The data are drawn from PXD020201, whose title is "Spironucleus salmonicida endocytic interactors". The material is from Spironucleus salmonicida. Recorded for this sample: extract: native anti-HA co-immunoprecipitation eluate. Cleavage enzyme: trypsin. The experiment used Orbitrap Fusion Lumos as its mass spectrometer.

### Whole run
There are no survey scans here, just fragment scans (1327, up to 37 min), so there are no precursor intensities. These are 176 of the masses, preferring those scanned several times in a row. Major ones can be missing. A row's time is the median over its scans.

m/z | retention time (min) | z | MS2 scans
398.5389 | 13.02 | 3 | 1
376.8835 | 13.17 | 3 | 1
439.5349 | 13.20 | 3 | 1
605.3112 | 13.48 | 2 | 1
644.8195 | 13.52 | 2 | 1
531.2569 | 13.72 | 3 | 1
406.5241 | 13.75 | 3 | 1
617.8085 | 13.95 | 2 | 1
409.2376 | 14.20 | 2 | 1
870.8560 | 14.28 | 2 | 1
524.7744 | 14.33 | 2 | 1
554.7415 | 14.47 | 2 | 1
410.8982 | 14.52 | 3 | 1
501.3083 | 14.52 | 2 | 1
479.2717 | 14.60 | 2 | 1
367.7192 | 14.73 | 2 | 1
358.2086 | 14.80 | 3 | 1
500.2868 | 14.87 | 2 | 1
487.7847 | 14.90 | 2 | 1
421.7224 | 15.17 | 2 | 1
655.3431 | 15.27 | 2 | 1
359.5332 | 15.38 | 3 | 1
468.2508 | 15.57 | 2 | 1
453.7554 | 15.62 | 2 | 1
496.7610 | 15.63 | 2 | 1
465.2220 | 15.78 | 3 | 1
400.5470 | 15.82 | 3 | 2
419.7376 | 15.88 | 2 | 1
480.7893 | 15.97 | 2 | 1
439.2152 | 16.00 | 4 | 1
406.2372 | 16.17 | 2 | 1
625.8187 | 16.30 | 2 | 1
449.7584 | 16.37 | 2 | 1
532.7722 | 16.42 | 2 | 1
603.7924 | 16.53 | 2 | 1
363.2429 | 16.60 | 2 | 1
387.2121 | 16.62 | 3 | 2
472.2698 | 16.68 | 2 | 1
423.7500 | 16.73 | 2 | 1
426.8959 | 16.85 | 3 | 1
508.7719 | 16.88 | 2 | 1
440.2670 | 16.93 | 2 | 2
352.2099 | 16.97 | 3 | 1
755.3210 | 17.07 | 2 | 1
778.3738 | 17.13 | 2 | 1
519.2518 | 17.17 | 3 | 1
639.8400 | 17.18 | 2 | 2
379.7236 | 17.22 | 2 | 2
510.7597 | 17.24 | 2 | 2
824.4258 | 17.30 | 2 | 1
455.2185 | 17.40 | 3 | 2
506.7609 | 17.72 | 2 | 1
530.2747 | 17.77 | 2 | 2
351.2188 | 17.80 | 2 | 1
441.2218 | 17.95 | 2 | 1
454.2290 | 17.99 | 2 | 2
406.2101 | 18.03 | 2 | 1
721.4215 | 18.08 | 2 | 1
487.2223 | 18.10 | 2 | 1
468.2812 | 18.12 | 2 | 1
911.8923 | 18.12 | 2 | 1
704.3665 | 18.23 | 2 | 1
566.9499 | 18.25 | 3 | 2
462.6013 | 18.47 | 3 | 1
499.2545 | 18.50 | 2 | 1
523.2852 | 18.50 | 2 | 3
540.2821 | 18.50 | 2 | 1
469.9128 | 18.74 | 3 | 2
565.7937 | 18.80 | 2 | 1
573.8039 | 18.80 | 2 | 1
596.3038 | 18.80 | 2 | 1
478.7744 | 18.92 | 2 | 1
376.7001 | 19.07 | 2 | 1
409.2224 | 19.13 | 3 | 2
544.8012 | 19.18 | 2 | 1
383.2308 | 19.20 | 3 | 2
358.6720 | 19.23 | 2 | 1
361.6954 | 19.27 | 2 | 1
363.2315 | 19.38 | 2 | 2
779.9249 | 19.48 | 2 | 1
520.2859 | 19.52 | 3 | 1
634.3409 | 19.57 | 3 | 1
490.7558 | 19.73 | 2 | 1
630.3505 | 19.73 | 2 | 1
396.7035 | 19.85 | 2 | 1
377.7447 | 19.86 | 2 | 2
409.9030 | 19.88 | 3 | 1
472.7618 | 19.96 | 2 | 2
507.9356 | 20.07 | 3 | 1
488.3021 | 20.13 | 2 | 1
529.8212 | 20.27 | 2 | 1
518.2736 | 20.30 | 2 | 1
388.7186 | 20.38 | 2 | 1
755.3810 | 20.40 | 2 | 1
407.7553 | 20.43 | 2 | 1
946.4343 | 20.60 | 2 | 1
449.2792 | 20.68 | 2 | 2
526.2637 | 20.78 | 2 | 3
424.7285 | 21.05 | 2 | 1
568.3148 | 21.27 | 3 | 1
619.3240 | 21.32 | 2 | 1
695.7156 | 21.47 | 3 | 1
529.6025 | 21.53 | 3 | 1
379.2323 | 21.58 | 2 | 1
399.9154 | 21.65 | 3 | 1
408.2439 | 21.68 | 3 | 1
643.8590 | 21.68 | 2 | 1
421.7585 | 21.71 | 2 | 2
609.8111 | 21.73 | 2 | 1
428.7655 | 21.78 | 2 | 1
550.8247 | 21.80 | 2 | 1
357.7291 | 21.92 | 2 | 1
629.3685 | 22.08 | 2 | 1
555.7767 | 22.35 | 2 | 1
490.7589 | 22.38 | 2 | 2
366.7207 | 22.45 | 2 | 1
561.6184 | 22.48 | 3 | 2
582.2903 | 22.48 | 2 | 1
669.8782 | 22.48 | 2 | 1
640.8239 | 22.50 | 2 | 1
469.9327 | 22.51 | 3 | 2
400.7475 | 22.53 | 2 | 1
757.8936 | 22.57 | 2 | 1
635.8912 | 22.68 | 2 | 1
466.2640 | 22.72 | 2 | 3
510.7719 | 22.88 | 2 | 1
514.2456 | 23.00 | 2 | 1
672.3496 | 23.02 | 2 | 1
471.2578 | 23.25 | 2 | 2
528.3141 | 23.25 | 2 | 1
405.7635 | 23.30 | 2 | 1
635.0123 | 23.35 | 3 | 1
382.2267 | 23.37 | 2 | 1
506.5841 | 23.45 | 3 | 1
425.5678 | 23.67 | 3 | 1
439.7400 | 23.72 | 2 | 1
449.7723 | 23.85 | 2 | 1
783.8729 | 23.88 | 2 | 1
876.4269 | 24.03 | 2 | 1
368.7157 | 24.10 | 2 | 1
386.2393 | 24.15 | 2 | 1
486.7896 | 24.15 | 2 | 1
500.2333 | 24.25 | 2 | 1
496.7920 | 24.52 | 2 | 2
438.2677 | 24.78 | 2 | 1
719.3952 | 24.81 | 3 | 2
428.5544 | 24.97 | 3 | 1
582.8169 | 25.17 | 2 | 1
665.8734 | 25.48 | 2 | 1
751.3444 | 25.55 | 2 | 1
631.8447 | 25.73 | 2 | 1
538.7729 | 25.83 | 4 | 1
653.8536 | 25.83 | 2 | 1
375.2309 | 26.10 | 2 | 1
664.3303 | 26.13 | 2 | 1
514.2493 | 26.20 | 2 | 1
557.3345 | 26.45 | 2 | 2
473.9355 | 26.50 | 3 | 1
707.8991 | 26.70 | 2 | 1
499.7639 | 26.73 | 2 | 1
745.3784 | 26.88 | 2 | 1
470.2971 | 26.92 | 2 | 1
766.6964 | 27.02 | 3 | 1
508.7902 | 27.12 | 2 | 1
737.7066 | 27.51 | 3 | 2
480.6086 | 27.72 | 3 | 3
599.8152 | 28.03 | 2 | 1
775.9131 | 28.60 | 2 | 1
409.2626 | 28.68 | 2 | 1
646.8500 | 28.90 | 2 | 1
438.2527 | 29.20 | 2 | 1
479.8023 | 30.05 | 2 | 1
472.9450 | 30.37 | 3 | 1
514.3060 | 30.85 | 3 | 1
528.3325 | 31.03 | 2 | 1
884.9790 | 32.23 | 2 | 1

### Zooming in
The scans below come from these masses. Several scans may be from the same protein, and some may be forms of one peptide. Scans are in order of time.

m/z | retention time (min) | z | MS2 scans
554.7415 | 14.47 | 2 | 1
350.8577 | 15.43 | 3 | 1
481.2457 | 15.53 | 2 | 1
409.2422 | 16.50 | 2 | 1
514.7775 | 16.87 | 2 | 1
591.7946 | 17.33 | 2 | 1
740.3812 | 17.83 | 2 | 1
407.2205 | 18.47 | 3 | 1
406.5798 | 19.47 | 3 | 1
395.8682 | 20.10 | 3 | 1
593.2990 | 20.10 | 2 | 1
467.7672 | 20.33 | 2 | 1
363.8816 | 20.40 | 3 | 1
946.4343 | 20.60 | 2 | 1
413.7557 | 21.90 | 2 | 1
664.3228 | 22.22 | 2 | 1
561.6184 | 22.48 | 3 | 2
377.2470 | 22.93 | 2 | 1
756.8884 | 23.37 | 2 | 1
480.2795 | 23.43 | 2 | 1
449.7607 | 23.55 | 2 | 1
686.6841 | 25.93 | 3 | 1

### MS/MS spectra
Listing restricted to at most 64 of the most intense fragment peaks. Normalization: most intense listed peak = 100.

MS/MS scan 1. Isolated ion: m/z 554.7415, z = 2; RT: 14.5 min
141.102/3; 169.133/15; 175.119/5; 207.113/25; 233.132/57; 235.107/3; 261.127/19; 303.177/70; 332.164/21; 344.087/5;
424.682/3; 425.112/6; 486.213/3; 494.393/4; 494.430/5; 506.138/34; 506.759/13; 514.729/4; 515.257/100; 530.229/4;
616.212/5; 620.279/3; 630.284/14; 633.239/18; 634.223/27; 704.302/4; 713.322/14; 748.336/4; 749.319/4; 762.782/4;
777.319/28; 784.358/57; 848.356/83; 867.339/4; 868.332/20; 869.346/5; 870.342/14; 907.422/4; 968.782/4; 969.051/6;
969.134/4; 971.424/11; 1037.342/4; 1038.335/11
Explained peaks: 175.119 is y(1)+, 303.177 is y(2)+, 515.257 is y(4)+, 630.284 is y(5)+, 777.319 is y(6)+, 848.356 is y(7)+, 424.682 is y(7)++, 261.127 is b(2)+, 332.164 is b(3)+, 713.322 is y(6)-CH4SO+, 784.358 is y(7)-CH4SO+, 530.229 is b(5)-CH4SO+, 233.132 is a(2)+
Sequence: M[+15.9949]IAM[+15.9949]DPDQR (0.99)

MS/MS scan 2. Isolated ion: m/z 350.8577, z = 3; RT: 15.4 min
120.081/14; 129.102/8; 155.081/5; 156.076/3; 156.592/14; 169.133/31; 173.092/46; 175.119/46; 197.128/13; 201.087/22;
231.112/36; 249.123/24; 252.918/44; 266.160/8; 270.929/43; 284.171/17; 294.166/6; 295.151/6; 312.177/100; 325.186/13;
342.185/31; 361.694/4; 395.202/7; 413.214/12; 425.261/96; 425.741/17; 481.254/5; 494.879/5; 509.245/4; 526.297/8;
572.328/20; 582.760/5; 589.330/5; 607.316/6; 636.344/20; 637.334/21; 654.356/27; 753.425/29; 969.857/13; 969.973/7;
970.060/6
Explained peaks: 284.171 is y(2)+, 413.214 is y(3)+, 526.297 is y(4)+, 654.356 is y(5)+, 753.425 is y(6)+, 425.741 is y(7)++, 201.087 is b(2)+, 129.102 is y(1)-H2O+, 266.160 is y(2)-H2O+, 395.202 is y(3)-H2O+, 636.344 is y(5)-H2O+, 637.334 is y(5)-NH3+, 481.254 is y(8)-H2O++, 173.092 is a(2)+, 325.186 is int PVQ
Sequence: AEPVQIEHK (0.99)

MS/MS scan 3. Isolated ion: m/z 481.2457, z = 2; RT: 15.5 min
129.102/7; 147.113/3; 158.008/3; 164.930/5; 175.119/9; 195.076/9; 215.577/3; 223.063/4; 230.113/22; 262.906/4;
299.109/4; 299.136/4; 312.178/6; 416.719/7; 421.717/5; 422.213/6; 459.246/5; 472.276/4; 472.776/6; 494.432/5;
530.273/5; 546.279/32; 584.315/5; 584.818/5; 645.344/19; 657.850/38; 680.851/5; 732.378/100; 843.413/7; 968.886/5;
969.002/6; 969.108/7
Explained peaks: 175.119 is y(1)+, 312.178 is y(2)+, 459.246 is y(3)+, 546.279 is y(4)+, 645.344 is y(5)+, 732.378 is y(6)+, 230.113 is b(2)+, 843.413 is y(7)-NH3+, 421.717 is y(7)-H2O++, 422.213 is y(7)-NH3++, 299.136 is b(3)-H2O+
Sequence: TQSVSFHR (0.99)

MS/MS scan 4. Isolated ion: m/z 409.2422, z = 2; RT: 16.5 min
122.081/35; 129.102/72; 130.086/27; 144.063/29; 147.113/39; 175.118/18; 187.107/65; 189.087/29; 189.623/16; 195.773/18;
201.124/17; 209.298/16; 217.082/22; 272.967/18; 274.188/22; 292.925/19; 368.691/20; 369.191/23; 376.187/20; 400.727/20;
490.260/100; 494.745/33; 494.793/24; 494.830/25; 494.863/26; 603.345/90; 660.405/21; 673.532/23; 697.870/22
Explained peaks: none
Sequence: unidentified

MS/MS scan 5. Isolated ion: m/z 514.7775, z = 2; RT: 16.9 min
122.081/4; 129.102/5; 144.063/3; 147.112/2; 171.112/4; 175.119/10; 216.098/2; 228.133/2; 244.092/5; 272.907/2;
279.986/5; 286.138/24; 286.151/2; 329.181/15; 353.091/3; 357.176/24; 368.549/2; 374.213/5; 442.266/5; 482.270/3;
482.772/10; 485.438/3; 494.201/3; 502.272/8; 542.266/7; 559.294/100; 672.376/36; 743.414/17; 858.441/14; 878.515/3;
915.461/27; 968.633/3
Explained peaks: 175.119 is y(1)+, 374.213 is y(3)+, 502.272 is y(4)+, 559.294 is y(5)+, 672.376 is y(6)+, 743.414 is y(7)+, 858.441 is y(8)+, 915.461 is y(9)+, 171.112 is b(2)+, 286.138 is b(3)+, 357.176 is b(4)+, 286.151 is y(2)-NH3+, 542.266 is y(5)-NH3+, 329.181 is a(4)+, 244.092 is int GDA
Sequence: LGDAIGQAQR (0.99)

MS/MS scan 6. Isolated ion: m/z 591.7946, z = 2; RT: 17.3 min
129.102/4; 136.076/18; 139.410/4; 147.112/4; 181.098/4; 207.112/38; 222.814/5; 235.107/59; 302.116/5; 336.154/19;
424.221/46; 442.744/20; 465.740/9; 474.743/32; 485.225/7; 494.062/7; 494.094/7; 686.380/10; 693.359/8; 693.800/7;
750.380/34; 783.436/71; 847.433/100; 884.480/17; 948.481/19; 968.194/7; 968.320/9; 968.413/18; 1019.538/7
Explained peaks: 147.112 is y(1)+, 693.359 is y(6)+, 750.380 is y(7)+, 847.433 is y(8)+, 424.221 is y(8)++, 948.481 is y(9)+, 474.743 is y(9)++, 235.107 is b(2)+, 336.154 is b(3)+, 129.102 is y(1)-H2O+, 686.380 is y(7)-CH4SO+, 783.436 is y(8)-CH4SO+, 884.480 is y(9)-CH4SO+, 442.744 is y(9)-CH4SO++, 465.740 is y(9)-H2O++, 207.112 is a(2)+, 302.116 is int PGM[+15.9949], 136.076 is imm Y
Sequence: YATPGM[+15.9949]ASLQK (0.99)

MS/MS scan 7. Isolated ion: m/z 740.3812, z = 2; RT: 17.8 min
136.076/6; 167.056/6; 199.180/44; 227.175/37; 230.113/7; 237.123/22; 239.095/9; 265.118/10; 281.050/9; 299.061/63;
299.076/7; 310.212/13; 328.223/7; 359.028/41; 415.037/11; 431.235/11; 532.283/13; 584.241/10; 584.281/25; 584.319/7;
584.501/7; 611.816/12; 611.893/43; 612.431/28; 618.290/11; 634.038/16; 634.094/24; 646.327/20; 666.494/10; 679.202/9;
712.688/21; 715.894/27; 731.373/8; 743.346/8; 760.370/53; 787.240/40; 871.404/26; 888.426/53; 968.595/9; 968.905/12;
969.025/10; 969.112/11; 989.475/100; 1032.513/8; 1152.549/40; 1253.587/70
Explained peaks: 431.235 is y(3)+, 532.283 is y(4)+, 646.327 is y(5)+, 760.370 is y(6)+, 888.426 is y(7)+, 989.475 is y(8)+, 1152.549 is y(9)+, 1253.587 is y(10)+, 227.175 is b(2)+, 328.223 is b(3)+, 743.346 is y(6)-NH3+, 871.404 is y(7)-NH3+, 618.290 is y(10)-H2O++, 310.212 is b(3)-H2O+, 199.180 is a(2)+, 731.373 is precursor-H2O++, 230.113 is int TQ, 237.123 is int TY-CO, 265.118 is int TY, 136.076 is imm Y
Sequence: ILTYTQNNTQQR (0.99)

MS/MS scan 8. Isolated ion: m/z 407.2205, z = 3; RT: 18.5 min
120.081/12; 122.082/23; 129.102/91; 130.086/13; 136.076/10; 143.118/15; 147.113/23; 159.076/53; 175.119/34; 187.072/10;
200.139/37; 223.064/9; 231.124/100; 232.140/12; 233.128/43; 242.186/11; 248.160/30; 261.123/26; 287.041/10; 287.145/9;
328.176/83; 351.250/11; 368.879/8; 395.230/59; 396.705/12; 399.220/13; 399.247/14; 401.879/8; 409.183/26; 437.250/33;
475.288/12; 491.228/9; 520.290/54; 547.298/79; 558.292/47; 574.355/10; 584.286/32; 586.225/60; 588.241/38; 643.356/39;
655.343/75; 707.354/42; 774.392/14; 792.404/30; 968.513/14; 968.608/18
Explained peaks: 147.113 is y(1)+, 248.160 is y(2)+, 395.230 is y(3)+, 558.292 is y(4)+, 655.343 is y(5)+, 328.176 is y(5)++, 792.404 is y(6)+, 396.705 is y(6)++, 368.879 is y(9)+++, 187.072 is b(2)+, 129.102 is y(1)-H2O+, 130.086 is y(1)-NH3+, 774.392 is y(6)-H2O+, 547.298 is b(5)-H2O+, 159.076 is a(2)+, 120.081 is imm F, 136.076 is imm Y
Sequence: DALKHPYFTK (0.99)

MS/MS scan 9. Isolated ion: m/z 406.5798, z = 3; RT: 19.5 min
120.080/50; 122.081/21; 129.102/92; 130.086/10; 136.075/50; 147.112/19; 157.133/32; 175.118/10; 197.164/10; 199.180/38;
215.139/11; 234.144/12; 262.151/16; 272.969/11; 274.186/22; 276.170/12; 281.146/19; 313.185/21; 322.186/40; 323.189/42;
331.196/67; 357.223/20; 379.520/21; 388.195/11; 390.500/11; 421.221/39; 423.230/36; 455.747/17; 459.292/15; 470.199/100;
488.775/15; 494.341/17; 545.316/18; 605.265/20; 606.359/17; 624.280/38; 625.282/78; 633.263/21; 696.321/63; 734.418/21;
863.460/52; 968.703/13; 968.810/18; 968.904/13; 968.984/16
Explained peaks: 147.112 is y(1)+, 234.144 is y(2)+, 331.196 is y(3)+, 459.292 is y(4)+, 606.359 is y(5)+, 734.418 is y(6)+, 863.460 is y(7)+, 488.775 is y(8)++, 545.316 is y(9)++, 129.102 is y(1)-H2O+, 130.086 is y(1)-NH3+, 313.185 is y(3)-H2O+, 423.230 is y(7)-H2O++, 120.080 is imm F
Sequence: KLLEQFKPSK (0.99)

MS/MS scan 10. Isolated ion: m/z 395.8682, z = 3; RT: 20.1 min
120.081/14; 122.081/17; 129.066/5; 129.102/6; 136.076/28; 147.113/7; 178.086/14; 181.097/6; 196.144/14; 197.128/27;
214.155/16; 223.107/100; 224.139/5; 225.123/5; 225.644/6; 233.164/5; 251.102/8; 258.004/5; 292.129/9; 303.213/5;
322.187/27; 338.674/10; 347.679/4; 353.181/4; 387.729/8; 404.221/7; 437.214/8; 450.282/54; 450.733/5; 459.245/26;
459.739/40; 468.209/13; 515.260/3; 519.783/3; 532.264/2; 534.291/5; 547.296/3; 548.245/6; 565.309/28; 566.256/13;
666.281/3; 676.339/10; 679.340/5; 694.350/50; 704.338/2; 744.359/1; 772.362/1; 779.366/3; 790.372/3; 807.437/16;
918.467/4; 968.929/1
Explained peaks: 147.113 is y(1)+, 303.213 is y(2)+, 450.282 is y(3)+, 225.644 is y(3)++, 565.309 is y(4)+, 694.350 is y(5)+, 347.679 is y(5)++, 807.437 is y(6)+, 404.221 is y(6)++, 251.102 is b(2)+, 129.102 is y(1)-H2O+, 547.296 is y(4)-H2O+, 676.339 is y(5)-H2O+, 338.674 is y(5)-H2O++, 918.467 is y(7)-NH3+, 459.245 is y(7)-H2O++, 459.739 is y(7)-NH3++, 223.107 is a(2)+, 292.129 is int YQ, 548.245 is int EDFR, 120.081 is imm F, 136.076 is imm Y
Sequence: SYQIEDFRK (0.99)

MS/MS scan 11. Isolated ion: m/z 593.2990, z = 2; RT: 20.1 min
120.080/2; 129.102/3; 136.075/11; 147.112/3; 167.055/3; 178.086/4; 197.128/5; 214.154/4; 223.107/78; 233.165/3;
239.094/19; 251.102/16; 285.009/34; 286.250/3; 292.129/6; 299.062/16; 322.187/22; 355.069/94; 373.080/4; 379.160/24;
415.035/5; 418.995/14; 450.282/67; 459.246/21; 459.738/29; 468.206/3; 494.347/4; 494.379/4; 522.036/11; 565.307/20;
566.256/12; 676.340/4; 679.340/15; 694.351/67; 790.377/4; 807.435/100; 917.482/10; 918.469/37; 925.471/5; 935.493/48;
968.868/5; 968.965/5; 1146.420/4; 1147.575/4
Same neutral mass as scan 10, in a different charge state and at about the same time. Shared peaks include that scan's b(2)+, y(1)+, y(3)+, y(4)+, y(5)+ and y(6)+.
Explained peaks: 147.112 is y(1)+, 450.282 is y(3)+, 565.307 is y(4)+, 694.351 is y(5)+, 807.435 is y(6)+, 935.493 is y(7)+, 251.102 is b(2)+, 379.160 is b(3)+, 129.102 is y(1)-H2O+, 676.340 is y(5)-H2O+, 917.482 is y(7)-H2O+, 918.469 is y(7)-NH3+, 459.246 is y(7)-H2O++, 459.738 is y(7)-NH3++, 223.107 is a(2)+, 292.129 is int YQ, 120.080 is imm F, 136.075 is imm Y
Sequence: SYQIEDFRK (0.99)

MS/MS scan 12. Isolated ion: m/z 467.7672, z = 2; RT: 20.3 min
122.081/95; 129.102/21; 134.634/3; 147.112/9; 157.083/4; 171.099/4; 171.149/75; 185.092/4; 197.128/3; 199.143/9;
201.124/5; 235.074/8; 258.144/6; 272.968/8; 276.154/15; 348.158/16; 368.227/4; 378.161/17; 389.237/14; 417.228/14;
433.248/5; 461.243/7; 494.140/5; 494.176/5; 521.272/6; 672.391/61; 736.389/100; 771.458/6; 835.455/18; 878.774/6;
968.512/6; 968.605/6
Explained peaks: 147.112 is y(1)+, 276.154 is y(2)+, 389.237 is y(3)+, 736.389 is y(6)+, 835.455 is y(7)+, 199.143 is b(2)+, 129.102 is y(1)-H2O+, 258.144 is y(2)-H2O+, 672.391 is y(6)-CH4SO+, 771.458 is y(7)-CH4SO+, 171.149 is a(2)+, 235.074 is int SM[+15.9949], 348.158 is int SM[+15.9949]I, 461.243 is int SM[+15.9949]IL
Sequence: VVSM[+15.9949]ILEK (0.99)

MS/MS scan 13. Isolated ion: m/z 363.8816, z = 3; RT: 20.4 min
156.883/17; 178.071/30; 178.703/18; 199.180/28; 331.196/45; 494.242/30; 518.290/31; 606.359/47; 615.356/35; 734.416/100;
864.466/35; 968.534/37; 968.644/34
Against scan 9, this peptide measures about 128.09 Da lighter. Recurring here: that scan's y(3)+, y(5)+ and y(6)+.
Explained peaks: 331.196 is y(3)+, 606.359 is y(5)+, 734.416 is y(6)+, 199.180 is a(2)+
Sequence: LLEQFKPSK (0.90)

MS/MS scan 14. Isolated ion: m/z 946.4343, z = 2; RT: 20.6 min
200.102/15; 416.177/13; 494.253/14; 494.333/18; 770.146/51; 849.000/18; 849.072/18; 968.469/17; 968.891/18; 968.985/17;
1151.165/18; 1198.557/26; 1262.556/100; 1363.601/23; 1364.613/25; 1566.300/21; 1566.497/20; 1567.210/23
Explained peaks: 1262.556 is y(11)+, 1363.601 is y(12)+, 200.102 is b(2)+, 416.177 is b(4)+, 1198.557 is y(11)-CH4SO+, 1364.613 is y(12)+ isotope
Sequence: AQTDITPDDVENEM[+15.9949]VAK (0.90)

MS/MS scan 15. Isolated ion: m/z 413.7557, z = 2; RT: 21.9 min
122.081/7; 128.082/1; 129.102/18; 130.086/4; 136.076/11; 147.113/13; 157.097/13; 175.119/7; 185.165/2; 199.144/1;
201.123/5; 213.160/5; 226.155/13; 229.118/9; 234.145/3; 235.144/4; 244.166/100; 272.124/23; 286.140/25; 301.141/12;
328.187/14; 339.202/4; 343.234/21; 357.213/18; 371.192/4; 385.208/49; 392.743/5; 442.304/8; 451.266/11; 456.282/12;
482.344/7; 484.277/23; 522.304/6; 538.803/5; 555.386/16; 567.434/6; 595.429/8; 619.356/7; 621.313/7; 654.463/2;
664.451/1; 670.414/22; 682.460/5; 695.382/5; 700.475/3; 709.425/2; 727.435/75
Explained peaks: 147.113 is y(1)+, 244.166 is y(2)+, 343.234 is y(3)+, 442.304 is y(4)+, 555.386 is y(5)+, 670.414 is y(6)+, 727.435 is y(7)+, 157.097 is b(2)+, 272.124 is b(3)+, 385.208 is b(4)+, 484.277 is b(5)+, 130.086 is y(1)-NH3+, 226.155 is y(2)-H2O+, 709.425 is y(7)-H2O+, 129.102 is a(2)+, 357.213 is a(4)+, 456.282 is a(5)+, 185.165 is int LV-CO, 199.144 is int VV, 201.123 is int DL-CO, 213.160 is int LV, 229.118 is int DL, 286.140 is int GDL, 328.187 is int DLV
Sequence: VGDLVVPK (0.99)

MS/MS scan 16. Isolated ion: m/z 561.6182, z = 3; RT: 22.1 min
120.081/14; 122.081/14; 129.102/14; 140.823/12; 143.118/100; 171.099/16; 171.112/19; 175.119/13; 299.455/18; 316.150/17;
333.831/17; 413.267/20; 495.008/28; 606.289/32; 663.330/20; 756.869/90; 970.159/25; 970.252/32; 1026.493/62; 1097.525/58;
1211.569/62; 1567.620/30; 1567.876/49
Explained peaks: 1026.493 is y(8)+, 1097.525 is y(9)+, 1211.569 is y(10)+, 606.289 is y(10)++, 756.869 is y(13)++, 171.112 is b(2)+, 129.102 is y(1)-H2O+, 143.118 is a(2)+, 120.081 is imm F
Sequence: AVSTINADFM[+15.9949]NDKIK (0.90)

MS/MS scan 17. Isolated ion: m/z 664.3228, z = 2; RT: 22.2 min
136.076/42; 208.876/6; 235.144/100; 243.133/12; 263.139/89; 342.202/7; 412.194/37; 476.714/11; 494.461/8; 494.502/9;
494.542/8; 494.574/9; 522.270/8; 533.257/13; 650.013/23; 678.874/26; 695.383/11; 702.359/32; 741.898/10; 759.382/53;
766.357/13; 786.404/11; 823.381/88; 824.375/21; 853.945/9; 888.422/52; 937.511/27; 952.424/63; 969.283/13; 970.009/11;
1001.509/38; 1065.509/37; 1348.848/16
Explained peaks: 522.270 is y(4)+, 766.357 is y(6)+, 823.381 is y(7)+, 412.194 is y(7)++, 952.424 is y(8)+, 476.714 is y(8)++, 1065.509 is y(9)+, 533.257 is y(9)++, 263.139 is b(2)+, 702.359 is y(6)-CH4SO+, 759.382 is y(7)-CH4SO+, 888.422 is y(8)-CH4SO+, 1001.509 is y(9)-CH4SO+, 235.144 is a(2)+, 243.133 is int IE, 342.202 is int VIE, 136.076 is imm Y
Sequence: YVIEGPM[+15.9949]SM[+15.9949]IR (0.99)

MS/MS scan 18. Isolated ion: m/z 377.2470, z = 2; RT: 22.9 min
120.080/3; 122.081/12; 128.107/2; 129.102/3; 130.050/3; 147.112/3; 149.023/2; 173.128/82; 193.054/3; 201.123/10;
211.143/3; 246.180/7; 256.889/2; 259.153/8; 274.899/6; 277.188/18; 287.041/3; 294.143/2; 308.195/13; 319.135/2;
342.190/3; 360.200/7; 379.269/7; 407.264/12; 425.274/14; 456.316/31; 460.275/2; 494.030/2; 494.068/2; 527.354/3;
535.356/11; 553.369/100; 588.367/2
Explained peaks: none
Sequence: unknown

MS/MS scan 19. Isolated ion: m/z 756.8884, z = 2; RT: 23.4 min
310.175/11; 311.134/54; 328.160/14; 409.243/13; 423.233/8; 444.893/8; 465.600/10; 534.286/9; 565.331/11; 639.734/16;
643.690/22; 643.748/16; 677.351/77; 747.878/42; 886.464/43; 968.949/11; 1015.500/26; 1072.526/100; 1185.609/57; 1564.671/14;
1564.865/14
Explained peaks: 310.175 is y(2)+, 409.243 is y(3)+, 565.331 is y(5)+, 886.464 is y(8)+, 1015.500 is y(9)+, 1072.526 is y(10)+, 1185.609 is y(11)+, 328.160 is b(3)+, 311.134 is b(3)-NH3+, 423.233 is b(4)-H2O+, 747.878 is precursor-H2O++
Sequence: QAQLGEGTYGVVYK (0.99)

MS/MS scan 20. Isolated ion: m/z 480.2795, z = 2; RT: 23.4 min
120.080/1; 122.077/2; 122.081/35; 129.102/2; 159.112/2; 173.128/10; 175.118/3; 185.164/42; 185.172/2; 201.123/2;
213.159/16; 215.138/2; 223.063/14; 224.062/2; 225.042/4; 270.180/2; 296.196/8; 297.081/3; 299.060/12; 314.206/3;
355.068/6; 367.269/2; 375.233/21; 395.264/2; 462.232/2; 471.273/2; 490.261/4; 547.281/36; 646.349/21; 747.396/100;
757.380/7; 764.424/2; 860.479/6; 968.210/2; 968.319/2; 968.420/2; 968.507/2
Explained peaks: 175.118 is y(1)+, 375.233 is y(3)+, 490.261 is y(4)+, 547.281 is y(5)+, 646.349 is y(6)+, 747.396 is y(7)+, 860.479 is y(8)+, 213.159 is b(2)+, 314.206 is b(3)+, 296.196 is b(3)-H2O+, 395.264 is b(4)-H2O+, 185.164 is a(2)+, 471.273 is precursor-H2O++, 173.128 is int TV-CO, 201.123 is int TV, 215.138 is int IT
Sequence: VITVGDLSR (0.99)

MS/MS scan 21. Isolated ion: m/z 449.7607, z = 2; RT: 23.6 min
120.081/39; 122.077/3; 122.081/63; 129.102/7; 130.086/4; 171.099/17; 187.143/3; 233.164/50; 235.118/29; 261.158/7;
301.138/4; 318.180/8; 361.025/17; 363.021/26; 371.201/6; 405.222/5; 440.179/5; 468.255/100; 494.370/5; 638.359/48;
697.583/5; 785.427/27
Explained peaks: 371.201 is y(3)+, 468.255 is y(4)+, 638.359 is y(6)+, 785.427 is y(7)+, 261.158 is b(2)+, 318.180 is b(3)+, 129.102 is y(1)-H2O+, 130.086 is y(1)-NH3+, 233.164 is a(2)+, 235.118 is int PH, 405.222 is int GIPH, 120.081 is imm F
Sequence: LFGIPHSK (0.99)

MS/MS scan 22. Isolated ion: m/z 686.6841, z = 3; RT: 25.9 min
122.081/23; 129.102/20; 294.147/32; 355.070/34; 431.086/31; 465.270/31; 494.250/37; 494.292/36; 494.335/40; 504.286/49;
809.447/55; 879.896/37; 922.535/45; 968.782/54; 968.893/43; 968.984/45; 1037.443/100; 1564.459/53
Explained peaks: 294.147 is y(2)+, 504.286 is y(4)+, 1037.443 is y(9)+, 809.447 is b(7)+, 922.535 is b(8)+, 129.102 is y(1)-H2O+
Sequence: DLKPQNLLVSDSDEPIM[+15.9949]K (0.90)

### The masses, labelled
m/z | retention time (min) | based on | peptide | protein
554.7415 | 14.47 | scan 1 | M[+15.9949]IAM[+15.9949]DPDQR | cyclin-dependent kinase (A0A9P8M2F5)
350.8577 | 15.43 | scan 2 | AEPVQIEHK | Uncharacterized protein (V6LSD6)
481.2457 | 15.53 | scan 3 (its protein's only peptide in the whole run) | TQSVSFHR | GTP-binding nuclear protein (V6LIF4) (rests on one peptide)
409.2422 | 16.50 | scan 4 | unknown | -
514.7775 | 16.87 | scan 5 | LGDAIGQAQR | Uncharacterized protein (V6LSD6)
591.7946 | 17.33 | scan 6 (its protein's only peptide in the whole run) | YATPGM[+15.9949]ASLQK | Ribosome biogenesis protein Brix (V6LS25) (rests on one peptide)
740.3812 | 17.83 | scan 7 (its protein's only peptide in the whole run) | ILTYTQNNTQQR | Uncharacterized protein (V6LNS0) (rests on one peptide)
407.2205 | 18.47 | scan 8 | DALKHPYFTK | cyclin-dependent kinase (A0A9P8M2F5)
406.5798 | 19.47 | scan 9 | KLLEQFKPSK | 40S ribosomal protein S6 (V6LIB3)
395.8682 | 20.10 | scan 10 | SYQIEDFRK | 40S ribosomal protein S6 (V6LIB3)
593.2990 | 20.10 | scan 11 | SYQIEDFRK | 40S ribosomal protein S6 (V6LIB3)
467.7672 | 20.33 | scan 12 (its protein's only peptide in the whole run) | VVSM[+15.9949]ILEK | Uncharacterized protein (V6LV01) (rests on one peptide)
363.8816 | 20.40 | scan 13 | LLEQFKPSK | 40S ribosomal protein S6 (V6LIB3)
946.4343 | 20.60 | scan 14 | AQTDITPDDVENEM[+15.9949]VAK | Uncharacterized protein (V6LSD6)
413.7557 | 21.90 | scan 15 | VGDLVVPK | Uridine phosphorylase 1 (A0A9P8LL71)
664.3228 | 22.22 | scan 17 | YVIEGPM[+15.9949]SM[+15.9949]IR | Uridine phosphorylase 1 (A0A9P8LL71)
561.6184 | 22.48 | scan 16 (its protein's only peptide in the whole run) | AVSTINADFM[+15.9949]NDKIK | YTH1 family protein (V6LFS1) (rests on one peptide)
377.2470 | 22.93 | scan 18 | unknown | -
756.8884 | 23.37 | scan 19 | QAQLGEGTYGVVYK | cyclin-dependent kinase (A0A9P8M2F5)
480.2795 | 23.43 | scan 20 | VITVGDLSR | Uridine phosphorylase 1 (A0A9P8LL71)
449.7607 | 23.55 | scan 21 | LFGIPHSK | 40S ribosomal protein S6 (V6LIB3)
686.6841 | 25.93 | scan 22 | DLKPQNLLVSDSDEPIM[+15.9949]K | cyclin-dependent kinase (A0A9P8M2F5)

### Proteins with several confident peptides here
- Scans 1, 8, 19 and 22: 4 peptides of cyclin-dependent kinase (SS50377_21062, A0A9P8M2F5). These scans cover residues 36-49, 154-171, 295-303 and 308-317 of its 317 residues.
- Scans 2, 5 and 14: 3 peptides of Uncharacterized protein (SS50377_12496, V6LSD6). These scans cover residues 7-23, 88-96 and 154-163 of its 203 residues.
- Scans 9, 10, 11, 13 and 21: 4 peptides of 40S ribosomal protein S6 (SS50377_15858, V6LIB3). These scans cover residues 21-29, 150-157 and 219-228 of its 228 residues.
- Scans 15, 17 and 20: 3 peptides of Uridine phosphorylase 1 (SS50377_28166, A0A9P8LL71). These scans cover residues 459-467, 522-532 and 545-552 of its 730 residues.